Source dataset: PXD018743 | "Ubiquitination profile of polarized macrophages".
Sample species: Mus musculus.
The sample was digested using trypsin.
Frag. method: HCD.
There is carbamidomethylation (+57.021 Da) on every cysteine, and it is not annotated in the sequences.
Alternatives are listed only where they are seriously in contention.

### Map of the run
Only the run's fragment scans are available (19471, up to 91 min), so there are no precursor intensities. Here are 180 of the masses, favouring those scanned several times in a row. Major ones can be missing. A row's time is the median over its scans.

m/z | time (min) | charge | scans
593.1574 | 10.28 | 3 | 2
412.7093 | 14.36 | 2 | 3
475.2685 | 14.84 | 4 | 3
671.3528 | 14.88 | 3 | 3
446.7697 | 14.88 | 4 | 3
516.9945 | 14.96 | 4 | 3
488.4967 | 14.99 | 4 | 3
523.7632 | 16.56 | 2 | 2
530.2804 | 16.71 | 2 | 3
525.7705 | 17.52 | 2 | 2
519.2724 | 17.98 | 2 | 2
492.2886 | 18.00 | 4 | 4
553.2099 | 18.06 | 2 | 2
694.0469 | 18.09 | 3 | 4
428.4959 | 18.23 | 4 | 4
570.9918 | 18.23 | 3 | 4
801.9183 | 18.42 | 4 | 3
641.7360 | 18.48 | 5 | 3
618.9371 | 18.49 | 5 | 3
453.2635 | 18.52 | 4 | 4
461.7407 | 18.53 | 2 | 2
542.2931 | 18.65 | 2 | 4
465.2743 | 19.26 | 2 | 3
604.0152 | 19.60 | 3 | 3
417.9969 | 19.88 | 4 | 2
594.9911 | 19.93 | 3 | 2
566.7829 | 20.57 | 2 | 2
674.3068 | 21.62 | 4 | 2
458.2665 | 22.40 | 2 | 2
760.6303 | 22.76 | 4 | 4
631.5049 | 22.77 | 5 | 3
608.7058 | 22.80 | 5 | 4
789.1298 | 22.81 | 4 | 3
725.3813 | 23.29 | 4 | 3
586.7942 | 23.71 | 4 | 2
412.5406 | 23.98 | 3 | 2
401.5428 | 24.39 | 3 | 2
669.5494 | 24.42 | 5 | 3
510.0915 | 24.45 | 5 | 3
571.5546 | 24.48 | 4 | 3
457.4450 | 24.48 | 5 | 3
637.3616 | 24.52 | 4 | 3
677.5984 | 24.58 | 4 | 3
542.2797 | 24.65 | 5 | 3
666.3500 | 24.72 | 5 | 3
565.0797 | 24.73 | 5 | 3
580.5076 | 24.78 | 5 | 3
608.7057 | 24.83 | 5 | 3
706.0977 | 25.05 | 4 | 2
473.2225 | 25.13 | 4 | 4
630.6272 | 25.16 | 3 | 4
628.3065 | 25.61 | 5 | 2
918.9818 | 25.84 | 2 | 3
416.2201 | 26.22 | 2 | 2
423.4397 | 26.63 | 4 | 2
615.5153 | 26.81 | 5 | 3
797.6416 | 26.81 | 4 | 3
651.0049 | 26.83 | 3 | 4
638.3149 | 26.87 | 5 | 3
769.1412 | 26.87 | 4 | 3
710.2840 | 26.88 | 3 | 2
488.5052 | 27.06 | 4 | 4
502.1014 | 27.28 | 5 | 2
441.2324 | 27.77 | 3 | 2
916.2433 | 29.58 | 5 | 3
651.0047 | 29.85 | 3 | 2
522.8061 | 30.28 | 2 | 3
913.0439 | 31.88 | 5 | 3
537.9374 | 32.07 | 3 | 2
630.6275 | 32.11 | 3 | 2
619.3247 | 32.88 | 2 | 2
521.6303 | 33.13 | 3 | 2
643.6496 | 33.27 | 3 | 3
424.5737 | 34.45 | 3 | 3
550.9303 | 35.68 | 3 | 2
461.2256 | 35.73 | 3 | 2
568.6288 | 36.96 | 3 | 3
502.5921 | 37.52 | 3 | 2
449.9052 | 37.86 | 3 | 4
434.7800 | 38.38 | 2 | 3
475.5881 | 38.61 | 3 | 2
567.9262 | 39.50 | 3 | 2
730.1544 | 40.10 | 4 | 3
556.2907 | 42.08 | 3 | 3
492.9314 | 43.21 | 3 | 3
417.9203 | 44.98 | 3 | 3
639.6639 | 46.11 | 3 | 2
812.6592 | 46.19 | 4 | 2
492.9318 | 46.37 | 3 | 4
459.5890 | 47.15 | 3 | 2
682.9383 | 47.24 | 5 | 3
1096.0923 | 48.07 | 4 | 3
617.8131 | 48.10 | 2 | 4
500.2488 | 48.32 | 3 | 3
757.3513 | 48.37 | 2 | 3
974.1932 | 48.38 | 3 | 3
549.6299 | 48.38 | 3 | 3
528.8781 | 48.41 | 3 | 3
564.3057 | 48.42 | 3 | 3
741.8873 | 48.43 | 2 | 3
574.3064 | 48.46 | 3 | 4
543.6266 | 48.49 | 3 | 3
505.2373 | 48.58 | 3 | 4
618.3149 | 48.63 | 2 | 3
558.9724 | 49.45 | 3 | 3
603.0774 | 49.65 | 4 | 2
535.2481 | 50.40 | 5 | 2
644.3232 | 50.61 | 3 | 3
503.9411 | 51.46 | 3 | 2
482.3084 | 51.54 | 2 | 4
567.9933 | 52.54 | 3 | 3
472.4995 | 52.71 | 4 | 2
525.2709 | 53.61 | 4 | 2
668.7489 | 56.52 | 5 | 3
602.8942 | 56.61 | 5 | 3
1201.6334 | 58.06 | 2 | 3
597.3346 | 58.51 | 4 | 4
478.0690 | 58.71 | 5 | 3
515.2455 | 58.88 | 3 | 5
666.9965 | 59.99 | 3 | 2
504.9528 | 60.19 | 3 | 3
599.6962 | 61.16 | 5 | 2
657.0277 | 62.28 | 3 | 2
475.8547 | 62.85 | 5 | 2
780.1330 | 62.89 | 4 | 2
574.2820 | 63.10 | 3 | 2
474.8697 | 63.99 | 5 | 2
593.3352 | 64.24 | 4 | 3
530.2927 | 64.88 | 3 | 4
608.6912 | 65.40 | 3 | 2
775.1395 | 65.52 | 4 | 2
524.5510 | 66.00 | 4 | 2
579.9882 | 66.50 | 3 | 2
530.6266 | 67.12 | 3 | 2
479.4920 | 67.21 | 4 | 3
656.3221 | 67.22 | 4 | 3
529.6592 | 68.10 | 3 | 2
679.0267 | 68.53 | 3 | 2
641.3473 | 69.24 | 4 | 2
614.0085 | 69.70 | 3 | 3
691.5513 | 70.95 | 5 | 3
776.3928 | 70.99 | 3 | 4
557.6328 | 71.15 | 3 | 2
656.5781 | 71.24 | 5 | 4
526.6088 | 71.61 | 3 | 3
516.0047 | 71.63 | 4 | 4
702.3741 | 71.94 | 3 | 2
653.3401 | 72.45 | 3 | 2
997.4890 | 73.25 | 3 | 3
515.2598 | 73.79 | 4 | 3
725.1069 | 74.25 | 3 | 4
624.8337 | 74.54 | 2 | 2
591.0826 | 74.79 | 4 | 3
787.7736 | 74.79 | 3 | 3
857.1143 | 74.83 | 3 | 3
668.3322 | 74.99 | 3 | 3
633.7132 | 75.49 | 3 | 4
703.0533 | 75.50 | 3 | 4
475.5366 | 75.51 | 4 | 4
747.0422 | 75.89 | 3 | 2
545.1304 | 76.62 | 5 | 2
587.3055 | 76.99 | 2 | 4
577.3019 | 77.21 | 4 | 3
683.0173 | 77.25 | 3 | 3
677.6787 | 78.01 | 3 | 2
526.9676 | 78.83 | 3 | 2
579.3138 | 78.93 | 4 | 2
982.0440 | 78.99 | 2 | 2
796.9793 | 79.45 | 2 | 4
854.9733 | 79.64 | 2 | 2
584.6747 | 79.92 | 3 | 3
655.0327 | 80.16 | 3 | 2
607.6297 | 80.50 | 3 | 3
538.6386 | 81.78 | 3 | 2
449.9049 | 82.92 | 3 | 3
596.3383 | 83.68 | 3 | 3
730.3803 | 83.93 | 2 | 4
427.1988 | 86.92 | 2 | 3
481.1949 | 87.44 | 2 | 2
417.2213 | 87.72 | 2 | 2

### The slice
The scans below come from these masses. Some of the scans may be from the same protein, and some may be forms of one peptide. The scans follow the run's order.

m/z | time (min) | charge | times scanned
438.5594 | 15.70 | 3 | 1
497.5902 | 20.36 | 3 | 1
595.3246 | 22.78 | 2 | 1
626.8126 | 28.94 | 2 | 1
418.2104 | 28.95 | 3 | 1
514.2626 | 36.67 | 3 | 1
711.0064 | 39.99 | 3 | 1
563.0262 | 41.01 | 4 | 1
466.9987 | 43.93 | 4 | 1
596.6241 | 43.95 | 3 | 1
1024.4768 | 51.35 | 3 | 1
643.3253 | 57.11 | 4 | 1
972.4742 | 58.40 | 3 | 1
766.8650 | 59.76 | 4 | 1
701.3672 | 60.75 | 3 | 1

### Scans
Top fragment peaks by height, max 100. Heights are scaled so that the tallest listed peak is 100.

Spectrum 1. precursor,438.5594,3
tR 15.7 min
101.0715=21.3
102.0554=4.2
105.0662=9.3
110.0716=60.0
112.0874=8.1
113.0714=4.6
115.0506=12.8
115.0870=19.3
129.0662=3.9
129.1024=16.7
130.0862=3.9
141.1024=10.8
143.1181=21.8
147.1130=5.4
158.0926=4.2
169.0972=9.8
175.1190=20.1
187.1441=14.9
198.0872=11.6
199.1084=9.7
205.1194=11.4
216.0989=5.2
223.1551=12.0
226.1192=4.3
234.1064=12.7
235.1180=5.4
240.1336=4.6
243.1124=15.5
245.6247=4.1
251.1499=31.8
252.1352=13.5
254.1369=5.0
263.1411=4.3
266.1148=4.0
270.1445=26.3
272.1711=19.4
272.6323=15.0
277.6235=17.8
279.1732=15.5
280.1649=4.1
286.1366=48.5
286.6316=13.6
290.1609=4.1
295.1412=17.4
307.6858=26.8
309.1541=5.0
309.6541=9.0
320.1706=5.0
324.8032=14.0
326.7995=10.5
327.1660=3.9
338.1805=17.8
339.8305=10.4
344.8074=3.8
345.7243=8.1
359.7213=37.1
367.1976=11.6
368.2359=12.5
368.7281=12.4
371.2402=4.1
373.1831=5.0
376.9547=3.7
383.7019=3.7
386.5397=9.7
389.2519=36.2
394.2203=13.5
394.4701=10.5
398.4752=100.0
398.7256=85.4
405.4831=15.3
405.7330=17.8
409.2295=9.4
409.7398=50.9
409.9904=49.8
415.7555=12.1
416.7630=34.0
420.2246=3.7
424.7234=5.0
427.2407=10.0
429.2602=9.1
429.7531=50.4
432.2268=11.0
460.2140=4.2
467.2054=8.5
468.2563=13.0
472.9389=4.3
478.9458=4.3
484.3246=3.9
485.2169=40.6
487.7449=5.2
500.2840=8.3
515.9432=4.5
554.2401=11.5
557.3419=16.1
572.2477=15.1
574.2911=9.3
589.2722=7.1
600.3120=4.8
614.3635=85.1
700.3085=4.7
Labelled peaks: 147.11 (y1) | 389.25 (y2) | 614.36 (y4) | 307.69 (y4^2) | 251.15 (b2) | 338.18 (b3) | 485.22 (b4) | 243.11 (b4^2) | 572.25 (b5) | 286.63 (b5^2) | 700.31 (b6) | 129.10 (y1-H2O) | 130.09 (y1-NH3) | 371.24 (y2-H2O) | 500.28 (y3-NH3) | 320.17 (b3-H2O) | 467.21 (b4-H2O) | 234.11 (b4-H2O^2) | 554.24 (b5-H2O) | 277.62 (b5-H2O^2) | 223.16 (a2) | 468.26 (int PQK(gg)) | 101.07 (imm Q) | 110.07 (imm H)
Putative IDs:
  HLSM(ox)SQPQK(gg)K	98%
From: Ubiquitin carboxyl-terminal hydrolase 4 (Usp4, P35123)

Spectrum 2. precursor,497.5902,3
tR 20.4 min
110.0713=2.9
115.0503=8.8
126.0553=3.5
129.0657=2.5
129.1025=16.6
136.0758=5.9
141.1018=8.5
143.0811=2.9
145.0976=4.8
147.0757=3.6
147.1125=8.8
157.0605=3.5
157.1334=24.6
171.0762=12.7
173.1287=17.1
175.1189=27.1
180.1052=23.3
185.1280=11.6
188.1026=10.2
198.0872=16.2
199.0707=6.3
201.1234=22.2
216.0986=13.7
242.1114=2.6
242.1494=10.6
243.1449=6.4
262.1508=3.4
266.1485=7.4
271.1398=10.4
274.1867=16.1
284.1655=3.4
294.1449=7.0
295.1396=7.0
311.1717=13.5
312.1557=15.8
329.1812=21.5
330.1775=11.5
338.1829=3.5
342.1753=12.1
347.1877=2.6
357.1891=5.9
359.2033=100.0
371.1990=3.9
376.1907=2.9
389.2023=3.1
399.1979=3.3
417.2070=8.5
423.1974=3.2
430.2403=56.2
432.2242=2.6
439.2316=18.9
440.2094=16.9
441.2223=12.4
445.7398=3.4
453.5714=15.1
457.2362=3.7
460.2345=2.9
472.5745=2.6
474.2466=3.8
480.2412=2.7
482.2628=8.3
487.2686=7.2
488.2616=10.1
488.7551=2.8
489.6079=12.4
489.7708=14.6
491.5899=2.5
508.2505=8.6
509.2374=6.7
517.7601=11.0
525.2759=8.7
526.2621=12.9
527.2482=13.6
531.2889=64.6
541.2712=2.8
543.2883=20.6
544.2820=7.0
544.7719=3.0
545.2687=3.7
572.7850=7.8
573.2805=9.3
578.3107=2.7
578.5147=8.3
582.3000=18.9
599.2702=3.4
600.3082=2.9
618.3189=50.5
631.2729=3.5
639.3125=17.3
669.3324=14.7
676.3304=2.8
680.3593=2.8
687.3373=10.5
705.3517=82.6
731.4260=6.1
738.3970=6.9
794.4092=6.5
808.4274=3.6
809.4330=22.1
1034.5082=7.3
Labelled peaks: 175.12 (y1) | 262.15 (y2) | 359.20 (y3) | 180.11 (y3^2) | 430.24 (y4) | 531.29 (y5) | 266.15 (y5^2) | 618.32 (y6) | 705.35 (y7) | 474.25 (y8^2) | 517.76 (y9^2) | 216.10 (b2) | 329.18 (b3) | 457.24 (b4) | 342.18 (y3-NH3) | 600.31 (y6-H2O) | 687.34 (y7-H2O) | 572.79 (y10-H2O^2) | 573.28 (y10-NH3^2) | 198.09 (b2-H2O) | 199.07 (b2-NH3) | 311.17 (b3-H2O) | 312.16 (b3-NH3) | 439.23 (b4-H2O) | 440.21 (b4-NH3) | 526.26 (b5-H2O) | 527.25 (b5-NH3) | 188.10 (a2) | 491.59 (p-H2O^3) | 173.13 (int SL-CO) | 201.12 (int SL) | 242.15 (int LQ) | 330.18 (int SK(gg)) | 399.20 (int SK(gg)S-H2O) | 417.21 (int SK(gg)S) | 545.27 (int QSK(gg)S)
Putative IDs:
  QSLQSK(gg)SSTAPSR	99%
From: Ubiquitin carboxyl-terminal hydrolase 4 (Usp4, P35123)

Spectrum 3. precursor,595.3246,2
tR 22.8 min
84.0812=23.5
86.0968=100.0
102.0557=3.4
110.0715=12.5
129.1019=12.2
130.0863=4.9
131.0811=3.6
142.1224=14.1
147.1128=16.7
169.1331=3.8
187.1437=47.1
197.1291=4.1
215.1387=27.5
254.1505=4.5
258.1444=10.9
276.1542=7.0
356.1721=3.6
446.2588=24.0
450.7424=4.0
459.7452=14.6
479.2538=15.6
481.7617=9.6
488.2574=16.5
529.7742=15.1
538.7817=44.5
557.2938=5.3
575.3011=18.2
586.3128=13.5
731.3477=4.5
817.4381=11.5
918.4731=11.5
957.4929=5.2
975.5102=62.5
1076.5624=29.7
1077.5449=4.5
Labelled peaks: 147.11 (y1) | 276.15 (y2) | 446.26 (y4) | 575.30 (y5) | 817.44 (y6) | 459.75 (y7^2) | 975.51 (y8) | 488.26 (y8^2) | 1076.56 (y9) | 538.78 (y9^2) | 215.14 (b2) | 129.10 (y1-H2O) | 130.09 (y1-NH3) | 258.14 (y2-H2O) | 557.29 (y5-H2O) | 450.74 (y7-H2O^2) | 957.49 (y8-H2O) | 479.25 (y8-H2O^2) | 529.77 (y9-H2O^2) | 197.13 (b2-H2O) | 254.15 (b3-H2O) | 187.14 (a2) | 586.31 (p-H2O^2) | 84.08 (imm K-NH3) | 86.10 (imm L/I) | 102.06 (imm E)
Putative IDs:
  ITGTK(gg)EGIEK	99%
From: Vigilin (Hdlbp, Q8VDJ3)

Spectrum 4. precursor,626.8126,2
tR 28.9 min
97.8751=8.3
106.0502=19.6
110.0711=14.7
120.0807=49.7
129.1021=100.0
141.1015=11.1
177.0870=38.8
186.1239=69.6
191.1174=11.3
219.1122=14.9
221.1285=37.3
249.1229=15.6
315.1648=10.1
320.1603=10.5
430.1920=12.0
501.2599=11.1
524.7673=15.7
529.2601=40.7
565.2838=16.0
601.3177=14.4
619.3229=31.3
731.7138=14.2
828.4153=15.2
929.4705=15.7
Labelled peaks: 106.05 (y1) | 177.09 (y2) | 186.12 (b2) | 315.16 (b3) | 430.19 (b4) | 529.26 (b5) | 828.42 (b7) | 929.47 (b8) | 565.28 (b10-H2O^2) | 191.12 (int FA-CO) | 219.11 (int FA) | 221.13 (int TF-CO) | 249.12 (int TF) | 320.16 (int TFA) | 120.08 (imm F)
Putative IDs:
  GKEDVGK(gg)TFAS	99%
From: Protein RER1 (Rer1, Q9CQU3)

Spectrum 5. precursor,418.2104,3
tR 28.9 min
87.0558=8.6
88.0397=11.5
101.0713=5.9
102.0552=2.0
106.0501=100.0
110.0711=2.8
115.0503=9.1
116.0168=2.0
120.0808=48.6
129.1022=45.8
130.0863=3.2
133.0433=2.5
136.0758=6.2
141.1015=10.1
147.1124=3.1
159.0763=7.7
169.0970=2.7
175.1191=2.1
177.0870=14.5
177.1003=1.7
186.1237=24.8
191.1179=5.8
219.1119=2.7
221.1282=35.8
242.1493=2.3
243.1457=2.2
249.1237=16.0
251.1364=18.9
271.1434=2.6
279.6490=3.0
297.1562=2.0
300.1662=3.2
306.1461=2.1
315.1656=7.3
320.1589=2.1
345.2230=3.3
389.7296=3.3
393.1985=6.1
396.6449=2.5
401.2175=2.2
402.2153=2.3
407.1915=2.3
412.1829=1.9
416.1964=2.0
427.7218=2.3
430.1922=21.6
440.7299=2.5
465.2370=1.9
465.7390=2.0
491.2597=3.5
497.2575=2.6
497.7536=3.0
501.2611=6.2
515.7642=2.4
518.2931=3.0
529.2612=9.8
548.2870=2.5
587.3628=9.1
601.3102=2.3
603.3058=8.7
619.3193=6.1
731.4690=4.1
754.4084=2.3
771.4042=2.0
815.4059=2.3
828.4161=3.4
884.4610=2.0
The same neutral mass as scan 4, at another charge and at about the same time. Recurring here: that scan's b2, b3, b4, b5, b7, y1 and y2.
Labelled peaks: 106.05 (y1) | 177.09 (y2) | 186.12 (b2) | 315.17 (b3) | 430.19 (b4) | 529.26 (b5) | 828.42 (b7) | 465.24 (b8^2) | 88.04 (y1-H2O) | 159.08 (y2-H2O) | 306.15 (y3-H2O) | 407.19 (y4-H2O) | 169.10 (b2-NH3) | 297.16 (b3-H2O) | 412.18 (b4-H2O) | 191.12 (int FA-CO) | 219.11 (int FA) | 221.13 (int TF-CO) | 249.12 (int TF) | 300.17 (int GK(gg)) | 320.16 (int TFA) | 491.26 (int K(gg)TF) | 102.06 (imm E) | 120.08 (imm F) | 465.74 (b8^2 isotope)
Putative IDs:
  GKEDVGK(gg)TFAS	99%
From: Protein RER1 (Rer1, Q9CQU3)

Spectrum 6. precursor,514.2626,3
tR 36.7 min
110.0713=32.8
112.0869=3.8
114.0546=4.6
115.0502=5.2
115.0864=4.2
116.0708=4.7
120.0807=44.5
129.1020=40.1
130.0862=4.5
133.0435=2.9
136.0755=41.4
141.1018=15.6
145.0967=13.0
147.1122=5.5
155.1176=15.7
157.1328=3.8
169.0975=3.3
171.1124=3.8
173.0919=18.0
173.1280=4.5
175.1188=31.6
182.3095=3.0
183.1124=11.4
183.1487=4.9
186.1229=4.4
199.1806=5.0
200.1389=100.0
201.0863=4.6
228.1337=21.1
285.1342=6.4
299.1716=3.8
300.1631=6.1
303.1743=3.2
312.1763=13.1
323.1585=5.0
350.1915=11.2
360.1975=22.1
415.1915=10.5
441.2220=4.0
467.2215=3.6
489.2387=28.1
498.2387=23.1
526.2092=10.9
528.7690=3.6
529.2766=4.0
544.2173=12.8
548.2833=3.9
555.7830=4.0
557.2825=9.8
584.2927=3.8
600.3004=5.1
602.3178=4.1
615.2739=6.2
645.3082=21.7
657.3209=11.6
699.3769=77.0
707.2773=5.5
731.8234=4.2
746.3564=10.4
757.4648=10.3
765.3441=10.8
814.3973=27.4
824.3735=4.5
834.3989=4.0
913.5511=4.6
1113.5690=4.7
Labelled peaks: 175.12 (y1) | 303.17 (y2) | 360.20 (y3) | 489.24 (y4) | 602.32 (y5) | 699.38 (y6) | 350.19 (y6^2) | 814.40 (y7) | 528.77 (y8^2) | 1113.57 (y9) | 557.28 (y9^2) | 657.32 (y11^2) | 228.13 (b2) | 299.17 (b3) | 548.28 (y9-H2O^2) | 467.22 (b5-H2O) | 824.37 (b7-H2O) | 200.14 (a2) | 173.09 (int AE-CO) | 201.09 (int AE) | 300.16 (int GK(gg)) | 415.19 (int GK(gg)D) | 112.09 (imm R-NH3)
Putative IDs:
  NIAEGK(gg)DPLEGQR	99%
From: AH receptor-interacting protein (Aip, O08915)

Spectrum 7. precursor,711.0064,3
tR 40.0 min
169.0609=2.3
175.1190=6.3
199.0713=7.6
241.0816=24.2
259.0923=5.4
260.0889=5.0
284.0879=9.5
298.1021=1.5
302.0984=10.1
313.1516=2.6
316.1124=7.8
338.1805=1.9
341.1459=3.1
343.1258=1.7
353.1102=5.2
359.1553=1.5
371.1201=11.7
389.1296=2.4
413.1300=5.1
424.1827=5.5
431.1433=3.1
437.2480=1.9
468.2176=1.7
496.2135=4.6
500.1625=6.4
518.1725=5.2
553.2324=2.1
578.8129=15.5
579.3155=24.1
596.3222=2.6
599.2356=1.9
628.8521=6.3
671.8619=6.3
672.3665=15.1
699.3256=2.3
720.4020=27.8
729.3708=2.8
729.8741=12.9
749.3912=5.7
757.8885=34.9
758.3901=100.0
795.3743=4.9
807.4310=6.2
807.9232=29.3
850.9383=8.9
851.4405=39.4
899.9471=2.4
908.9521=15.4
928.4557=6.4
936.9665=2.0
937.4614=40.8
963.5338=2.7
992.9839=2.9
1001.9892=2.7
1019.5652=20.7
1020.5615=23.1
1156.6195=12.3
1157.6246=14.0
Labelled peaks: 175.12 (y1) | 338.18 (y2) | 437.25 (y3) | 720.40 (y6) | 1019.57 (y8) | 1156.62 (y9) | 578.81 (y9^2) | 671.86 (y11^2) | 729.37 (y12^2) | 757.89 (y13^2) | 807.43 (y14^2) | 850.94 (y15^2) | 936.97 (y17^2) | 259.09 (b2) | 316.11 (b3) | 431.14 (b4) | 518.17 (b5) | 899.95 (y16-NH3^2) | 928.46 (y17-NH3^2) | 992.98 (y18-NH3^2) | 241.08 (b2-H2O) | 298.10 (b3-H2O) | 413.13 (b4-H2O) | 500.16 (b5-H2O) | 599.24 (b6-H2O) | 260.09 (int GDS) | 284.09 (int EGD-H2O) | 302.10 (int EGD) | 359.16 (int GDSV) | 389.13 (int EGDS) | 1020.56 (y8 isotope) | 1157.62 (y9 isotope)
Putative IDs:
  (ac)-SEGDSVGDSVHGK(gg)PSVVYR	99%
From: Protein RER1 (Rer1, Q9CQU3)

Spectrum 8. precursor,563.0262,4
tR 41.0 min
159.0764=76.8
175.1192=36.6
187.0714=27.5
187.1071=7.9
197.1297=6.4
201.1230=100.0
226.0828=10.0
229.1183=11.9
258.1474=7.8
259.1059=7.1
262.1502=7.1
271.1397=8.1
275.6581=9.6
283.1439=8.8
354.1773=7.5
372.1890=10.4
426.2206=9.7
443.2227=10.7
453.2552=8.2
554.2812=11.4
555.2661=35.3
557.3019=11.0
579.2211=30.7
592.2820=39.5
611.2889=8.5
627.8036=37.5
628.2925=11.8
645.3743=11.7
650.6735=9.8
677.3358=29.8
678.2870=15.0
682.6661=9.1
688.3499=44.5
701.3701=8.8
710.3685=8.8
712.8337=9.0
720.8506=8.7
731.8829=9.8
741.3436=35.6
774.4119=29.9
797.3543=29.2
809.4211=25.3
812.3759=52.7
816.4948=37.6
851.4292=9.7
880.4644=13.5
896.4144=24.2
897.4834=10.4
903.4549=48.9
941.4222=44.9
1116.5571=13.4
Labelled peaks: 175.12 (y1) | 426.22 (y3) | 555.27 (y4) | 741.34 (y5) | 812.38 (y6) | 941.42 (y7) | 592.28 (y8^2) | 627.80 (y9^2) | 677.34 (y10^2) | 688.35 (y17^3) | 187.07 (b2) | 611.29 (b6) | 797.35 (b8) | 896.41 (b9) | 159.08 (a2) | 354.18 (int K(gg)E-H2O) | 372.19 (int K(gg)E) | 443.22 (int AK(gg)E)
Putative IDs:
  DANGRPDAVVAK(gg)EAWENHR	99%
From: Ubiquitin carboxyl-terminal hydrolase 4 (Usp4, P35123)

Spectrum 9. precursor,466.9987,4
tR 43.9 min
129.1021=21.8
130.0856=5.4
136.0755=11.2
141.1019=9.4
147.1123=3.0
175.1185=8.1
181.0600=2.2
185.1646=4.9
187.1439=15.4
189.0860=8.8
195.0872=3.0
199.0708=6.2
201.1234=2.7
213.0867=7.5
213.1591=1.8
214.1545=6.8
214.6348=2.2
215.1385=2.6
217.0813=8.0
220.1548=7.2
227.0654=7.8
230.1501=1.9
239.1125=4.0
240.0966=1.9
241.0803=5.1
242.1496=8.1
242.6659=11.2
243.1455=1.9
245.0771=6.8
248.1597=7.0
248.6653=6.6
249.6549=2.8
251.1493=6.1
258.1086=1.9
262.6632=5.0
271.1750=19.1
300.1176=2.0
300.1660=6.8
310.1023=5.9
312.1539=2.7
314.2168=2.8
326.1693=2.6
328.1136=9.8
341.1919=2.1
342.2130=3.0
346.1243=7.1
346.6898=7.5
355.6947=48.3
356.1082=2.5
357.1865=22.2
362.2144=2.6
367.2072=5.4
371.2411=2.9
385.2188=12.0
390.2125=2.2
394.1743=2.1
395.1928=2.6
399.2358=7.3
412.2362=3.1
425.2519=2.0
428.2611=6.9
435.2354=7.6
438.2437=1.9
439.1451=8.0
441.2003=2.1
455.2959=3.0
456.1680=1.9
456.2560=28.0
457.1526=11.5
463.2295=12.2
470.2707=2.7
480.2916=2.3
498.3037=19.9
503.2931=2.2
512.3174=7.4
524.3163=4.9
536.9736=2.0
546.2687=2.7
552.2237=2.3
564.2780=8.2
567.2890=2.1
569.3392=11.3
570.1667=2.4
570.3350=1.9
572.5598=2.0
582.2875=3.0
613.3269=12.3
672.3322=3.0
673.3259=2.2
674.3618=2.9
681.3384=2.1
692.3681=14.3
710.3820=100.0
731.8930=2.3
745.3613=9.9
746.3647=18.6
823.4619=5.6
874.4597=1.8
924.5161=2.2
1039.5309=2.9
Labelled peaks: 147.11 (y1) | 248.16 (y2) | 385.22 (y3) | 498.30 (y4) | 249.65 (y4^2) | 613.33 (y5) | 710.38 (y6) | 355.69 (y6^2) | 823.46 (y7) | 412.24 (y7^2) | 924.52 (y8) | 1039.53 (y9) | 357.19 (b3) | 456.26 (b4) | 569.34 (b5) | 129.10 (y1-H2O) | 130.09 (y1-NH3) | 230.15 (y2-H2O) | 367.21 (y3-H2O) | 480.29 (y4-H2O) | 692.37 (y6-H2O) | 346.69 (y6-H2O^2) | 438.24 (b4-H2O) | 428.26 (a4) | 185.16 (int VL-CO) | 187.14 (int TL-CO) | 189.09 (int DT-CO) | 199.07 (int DT-H2O) | 213.09 (int PD) | 213.16 (int VL) | 214.15 (int LQ-CO) | 215.14 (int TL) | 217.08 (int DT) | 227.07 (int ED-H2O) | 239.11 (int HT) | 240.10 (int QE-H2O) | 242.15 (int LQ) | 245.08 (int ED) | 251.15 (int LH) | 258.11 (int QE) | 300.17 (int GK(gg)) | 314.22 (int K(gg)V-CO) | 326.17 (int LPD) | 328.11 (int EDT-H2O) | 342.21 (int K(gg)V) | 346.12 (int EDT) | 399.24 (int GK(gg)V) | 455.30 (int K(gg)VL) | 463.23 (int PDLH) | 512.32 (int GK(gg)VL) | 564.28 (int PDLHT)
Putative IDs:
  GGK(gg)VLQEDTLPDLHTK	99%
From: Basigin (Bsg, P18572)

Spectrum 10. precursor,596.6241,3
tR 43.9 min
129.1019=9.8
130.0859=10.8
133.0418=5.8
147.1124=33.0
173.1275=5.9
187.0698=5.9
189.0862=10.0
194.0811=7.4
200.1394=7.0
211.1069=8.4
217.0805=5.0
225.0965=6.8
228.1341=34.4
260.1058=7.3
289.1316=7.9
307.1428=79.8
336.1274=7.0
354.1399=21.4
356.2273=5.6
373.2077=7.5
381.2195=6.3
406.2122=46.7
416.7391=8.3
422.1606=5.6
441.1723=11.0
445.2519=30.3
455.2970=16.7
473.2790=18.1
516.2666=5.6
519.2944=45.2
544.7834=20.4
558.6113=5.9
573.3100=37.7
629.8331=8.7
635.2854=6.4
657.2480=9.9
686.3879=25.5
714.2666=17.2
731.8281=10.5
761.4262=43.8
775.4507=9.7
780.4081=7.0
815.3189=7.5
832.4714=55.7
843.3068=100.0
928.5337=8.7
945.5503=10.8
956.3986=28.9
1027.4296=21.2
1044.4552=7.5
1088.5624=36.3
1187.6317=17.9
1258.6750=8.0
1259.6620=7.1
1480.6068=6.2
Labelled peaks: 147.11 (y1) | 307.14 (y2) | 406.21 (y3) | 519.29 (y4) | 761.43 (y5) | 381.22 (y5^2) | 832.47 (y6) | 416.74 (y6^2) | 945.55 (y7) | 473.28 (y7^2) | 217.08 (b2) | 354.14 (b3) | 441.17 (b4) | 657.25 (b6) | 714.27 (b7) | 843.31 (b8) | 422.16 (b8^2) | 956.40 (b9) | 1027.43 (b10) | 635.29 (b11^2) | 129.10 (y1-H2O) | 130.09 (y1-NH3) | 289.13 (y2-H2O) | 928.53 (y7-NH3) | 336.13 (b3-H2O) | 189.09 (a2) | 815.32 (a8) | 187.07 (int EG) | 225.10 (int HS) | 260.11 (int VC) | 356.23 (int K(gg)L) | 455.30 (int K(gg)LV) | 133.04 (imm C(cam))
Putative IDs:
  SEHSSEGELAK(gg)LVCK	99%
From: Basigin (Bsg, P18572)

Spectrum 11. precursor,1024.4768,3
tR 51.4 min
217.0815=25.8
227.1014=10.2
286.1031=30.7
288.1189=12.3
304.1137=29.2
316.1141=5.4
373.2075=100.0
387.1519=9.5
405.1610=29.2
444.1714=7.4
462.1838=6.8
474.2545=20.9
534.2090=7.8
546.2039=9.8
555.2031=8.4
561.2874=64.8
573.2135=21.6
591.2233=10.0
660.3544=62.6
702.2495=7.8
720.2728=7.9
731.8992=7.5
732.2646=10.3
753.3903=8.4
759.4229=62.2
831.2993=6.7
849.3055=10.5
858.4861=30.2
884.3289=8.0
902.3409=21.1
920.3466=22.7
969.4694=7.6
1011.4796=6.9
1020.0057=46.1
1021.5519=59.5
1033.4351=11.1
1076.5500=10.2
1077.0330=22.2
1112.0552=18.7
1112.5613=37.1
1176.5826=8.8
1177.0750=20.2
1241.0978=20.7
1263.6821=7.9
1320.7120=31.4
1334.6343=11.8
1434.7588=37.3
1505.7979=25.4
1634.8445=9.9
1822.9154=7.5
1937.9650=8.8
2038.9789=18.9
Labelled peaks: 373.21 (y3) | 474.25 (y4) | 561.29 (y5) | 660.35 (y6) | 759.42 (y7) | 858.49 (y8) | 1021.55 (y9) | 1263.68 (y10) | 1320.71 (y11) | 1434.76 (y12) | 1505.80 (y13) | 753.39 (y13^2) | 1634.84 (y14) | 1822.92 (y16) | 1937.97 (y17) | 969.47 (y17^2) | 2038.98 (y18) | 1020.01 (y18^2) | 1076.55 (y19^2) | 1112.06 (y20^2) | 1176.58 (y21^2) | 1241.10 (y22^2) | 304.11 (b3) | 405.16 (b4) | 462.18 (b5) | 591.22 (b6) | 720.27 (b7) | 849.31 (b8) | 920.35 (b9) | 1033.44 (b10) | 1011.48 (y18-NH3^2) | 286.10 (b3-H2O) | 387.15 (b4-H2O) | 444.17 (b5-H2O) | 573.21 (b6-H2O) | 702.25 (b7-H2O) | 831.30 (b8-H2O) | 902.34 (b9-H2O) | 217.08 (int DT) | 227.10 (int PE) | 288.12 (int TGE) | 316.11 (int GEE) | 1112.56 (y20^2 isotope) | 1177.08 (y21^2 isotope)
Putative IDs:
  TSDTGEEEAITN(deam)STEANGK(gg)YVVVSTPEK	90%
From: Basigin (Bsg, P18572)

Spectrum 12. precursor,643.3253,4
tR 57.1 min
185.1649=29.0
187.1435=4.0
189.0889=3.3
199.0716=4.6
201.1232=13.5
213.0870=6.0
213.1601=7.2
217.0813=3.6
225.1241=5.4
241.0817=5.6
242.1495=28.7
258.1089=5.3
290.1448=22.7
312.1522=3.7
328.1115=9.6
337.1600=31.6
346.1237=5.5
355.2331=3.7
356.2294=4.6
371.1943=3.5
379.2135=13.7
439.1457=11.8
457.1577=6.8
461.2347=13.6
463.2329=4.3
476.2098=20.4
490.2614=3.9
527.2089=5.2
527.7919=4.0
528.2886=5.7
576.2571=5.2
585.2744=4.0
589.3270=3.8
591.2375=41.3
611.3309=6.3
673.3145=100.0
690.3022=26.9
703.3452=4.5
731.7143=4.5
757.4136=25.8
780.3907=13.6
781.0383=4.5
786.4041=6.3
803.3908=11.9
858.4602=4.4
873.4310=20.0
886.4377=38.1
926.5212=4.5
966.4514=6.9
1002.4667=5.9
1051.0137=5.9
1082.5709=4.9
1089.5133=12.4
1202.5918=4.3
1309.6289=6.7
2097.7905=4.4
Labelled peaks: 290.14 (y2) | 476.21 (y4) | 591.24 (y5) | 690.30 (y6) | 803.39 (y7) | 966.45 (y8) | 1309.63 (y10) | 780.39 (y12^2) | 886.44 (y14^2) | 1051.01 (y17^2) | 213.16 (b2) | 185.16 (a2) | 328.11 (int EDT-H2O) | 346.12 (int EDT) | 371.19 (int LQE) | 463.23 (int PDLH)
Putative IDs:
  VLQEDTLPDLHTK(gg)YIVDADDR	99%
From: Basigin (Bsg, P18572)

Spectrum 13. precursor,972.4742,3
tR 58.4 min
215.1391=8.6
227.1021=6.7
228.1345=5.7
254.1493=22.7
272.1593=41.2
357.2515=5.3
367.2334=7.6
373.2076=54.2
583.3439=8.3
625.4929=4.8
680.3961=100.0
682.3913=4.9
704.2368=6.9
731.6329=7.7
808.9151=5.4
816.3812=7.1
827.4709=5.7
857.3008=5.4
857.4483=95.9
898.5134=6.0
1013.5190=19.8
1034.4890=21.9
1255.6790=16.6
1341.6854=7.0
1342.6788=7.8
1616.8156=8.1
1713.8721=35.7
Labelled peaks: 373.21 (y3) | 583.34 (y5) | 680.40 (y6) | 827.47 (y7) | 898.51 (y8) | 1013.52 (y9) | 1255.68 (y10) | 1616.82 (y13) | 808.92 (y13^2) | 1713.87 (y14) | 857.45 (y14^2) | 272.16 (b3) | 254.15 (b3-H2O) | 367.23 (b4-H2O) | 215.14 (int TL) | 227.10 (int PE) | 228.13 (int LN) | 816.38 (int PPTYK(gg)D)
Putative IDs:
  VATLNSEEENDPPTYK(gg)DAFPPLPEK	90%
From: Vigilin (Hdlbp, Q8VDJ3)

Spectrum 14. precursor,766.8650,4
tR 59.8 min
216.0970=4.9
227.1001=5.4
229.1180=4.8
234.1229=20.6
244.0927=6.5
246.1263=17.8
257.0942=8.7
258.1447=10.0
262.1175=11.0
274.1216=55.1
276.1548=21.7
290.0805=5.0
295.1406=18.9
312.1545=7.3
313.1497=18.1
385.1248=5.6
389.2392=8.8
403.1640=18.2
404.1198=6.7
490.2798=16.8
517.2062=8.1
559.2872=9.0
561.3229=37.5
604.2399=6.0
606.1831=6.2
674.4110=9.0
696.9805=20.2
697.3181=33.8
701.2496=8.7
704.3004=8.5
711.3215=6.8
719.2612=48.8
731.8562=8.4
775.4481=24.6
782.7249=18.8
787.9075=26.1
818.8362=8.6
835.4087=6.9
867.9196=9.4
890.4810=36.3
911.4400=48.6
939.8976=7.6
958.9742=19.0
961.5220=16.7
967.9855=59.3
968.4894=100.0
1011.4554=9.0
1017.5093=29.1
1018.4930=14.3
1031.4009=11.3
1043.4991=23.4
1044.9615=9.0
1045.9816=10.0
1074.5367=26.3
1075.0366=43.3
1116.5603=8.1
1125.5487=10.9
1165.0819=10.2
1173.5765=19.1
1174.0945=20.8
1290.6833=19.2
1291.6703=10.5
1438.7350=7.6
Labelled peaks: 276.15 (y2) | 389.24 (y3) | 490.28 (y4) | 561.32 (y5) | 674.41 (y6) | 775.45 (y7) | 890.48 (y8) | 961.52 (y9) | 1290.68 (y11) | 787.91 (y13^2) | 867.92 (y14^2) | 911.44 (y15^2) | 967.99 (y16^2) | 1017.51 (y17^2) | 1074.54 (y18^2) | 1173.58 (y20^2) | 782.72 (y20^3) | 274.12 (b2) | 403.16 (b3) | 517.21 (b4) | 604.24 (b5) | 719.26 (b6) | 1031.40 (b9) | 258.14 (y2-H2O) | 958.97 (y16-H2O^2) | 1116.56 (y19-NH3^2) | 1165.08 (y20-NH3^2) | 701.25 (b6-H2O) | 246.13 (a2) | 216.10 (int TN) | 244.09 (int EN) | 290.08 (int CE) | 295.14 (int PTN-H2O) | 313.15 (int PTN) | 385.12 (int SCH) | 404.12 (int CEN) | 968.49 (y16^2 isotope) | 1075.04 (y18^2 isotope)
Putative IDs:
  LCENSDPTNVLSCHFSK(gg)ADTIATIEK	99%
From: Ubiquitin carboxyl-terminal hydrolase 4 (Usp4, P35123)

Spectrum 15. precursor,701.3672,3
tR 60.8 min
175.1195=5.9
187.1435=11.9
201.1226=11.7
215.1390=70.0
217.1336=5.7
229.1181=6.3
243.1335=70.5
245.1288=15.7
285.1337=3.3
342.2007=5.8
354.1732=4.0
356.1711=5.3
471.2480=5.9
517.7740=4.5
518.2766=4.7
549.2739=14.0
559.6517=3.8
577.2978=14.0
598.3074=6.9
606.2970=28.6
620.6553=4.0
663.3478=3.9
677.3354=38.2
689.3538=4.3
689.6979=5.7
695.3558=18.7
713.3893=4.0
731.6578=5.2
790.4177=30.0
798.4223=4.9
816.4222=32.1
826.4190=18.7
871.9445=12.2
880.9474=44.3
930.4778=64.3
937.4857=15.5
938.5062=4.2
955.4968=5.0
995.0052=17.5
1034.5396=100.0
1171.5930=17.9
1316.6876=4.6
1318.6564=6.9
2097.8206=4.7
Labelled peaks: 175.12 (y1) | 549.27 (y4) | 606.30 (y5) | 677.34 (y6) | 790.42 (y7) | 937.49 (y8) | 1034.54 (y9) | 517.77 (y9^2) | 1171.59 (y10) | 1318.66 (y11) | 695.36 (y12^2) | 816.42 (y13^2) | 880.95 (y14^2) | 930.48 (y15^2) | 620.66 (y15^3) | 995.01 (y16^2) | 243.13 (b2) | 342.20 (b3) | 471.25 (b4) | 713.39 (b5) | 871.94 (y14-H2O^2) | 215.14 (a2) | 201.12 (int EV-CO) | 217.13 (int PF-CO) | 229.12 (int EV) | 245.13 (int PF) | 285.13 (int FH) | 356.17 (int AFH) | 598.31 (int K(gg)AFH) | 518.28 (y9^2 isotope)
Putative IDs:
  LEVEK(gg)AFHPFIAGPYNR	99%
From: Vigilin (Hdlbp, Q8VDJ3)

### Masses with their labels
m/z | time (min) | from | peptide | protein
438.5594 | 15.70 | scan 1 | HLSM(ox)SQPQK(gg)K | Usp4
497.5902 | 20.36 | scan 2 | QSLQSK(gg)SSTAPSR | Usp4
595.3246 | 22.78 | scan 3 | ITGTK(gg)EGIEK | Hdlbp
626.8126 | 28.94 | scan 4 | GKEDVGK(gg)TFAS | Rer1
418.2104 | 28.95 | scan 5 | GKEDVGK(gg)TFAS | Rer1
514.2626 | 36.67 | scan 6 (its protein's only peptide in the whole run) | NIAEGK(gg)DPLEGQR | Aip (rests on one peptide)
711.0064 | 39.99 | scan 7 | (ac)-SEGDSVGDSVHGK(gg)PSVVYR | Rer1
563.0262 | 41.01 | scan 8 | DANGRPDAVVAK(gg)EAWENHR | Usp4
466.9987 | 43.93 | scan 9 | GGK(gg)VLQEDTLPDLHTK | Bsg
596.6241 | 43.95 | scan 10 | SEHSSEGELAK(gg)LVCK | Bsg
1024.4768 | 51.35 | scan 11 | TSDTGEEEAITN(deam)STEANGK(gg)YVVVSTPEK | Bsg
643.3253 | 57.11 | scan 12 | VLQEDTLPDLHTK(gg)YIVDADDR | Bsg
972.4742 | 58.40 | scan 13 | VATLNSEEENDPPTYK(gg)DAFPPLPEK | Hdlbp
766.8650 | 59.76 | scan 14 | LCENSDPTNVLSCHFSK(gg)ADTIATIEK | Usp4
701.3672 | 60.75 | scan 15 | LEVEK(gg)AFHPFIAGPYNR | Hdlbp

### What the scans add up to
- Scans 1, 2, 8 and 14: 4 peptides of Ubiquitin carboxyl-terminal hydrolase 4 (Usp4, P35123). These scans cover residues 142-167, 227-239, 422-440 and 761-770 of its 962 residues.
- Scans 3, 13 and 15: 3 peptides of Vigilin (Hdlbp, Q8VDJ3). These scans cover residues 26-50, 198-207 and 227-243 of its 1268 residues.
- Scans 4, 5 and 7: 2 peptides of Protein RER1 (Rer1, Q9CQU3). These scans cover residues 2-20 and 186-196 of its 196 residues.
- Scans 9, 10, 11 and 12: 4 peptides of Basigin (Bsg, P18572). These scans cover residues 174-197, 229-243 and 259-286 of its 389 residues.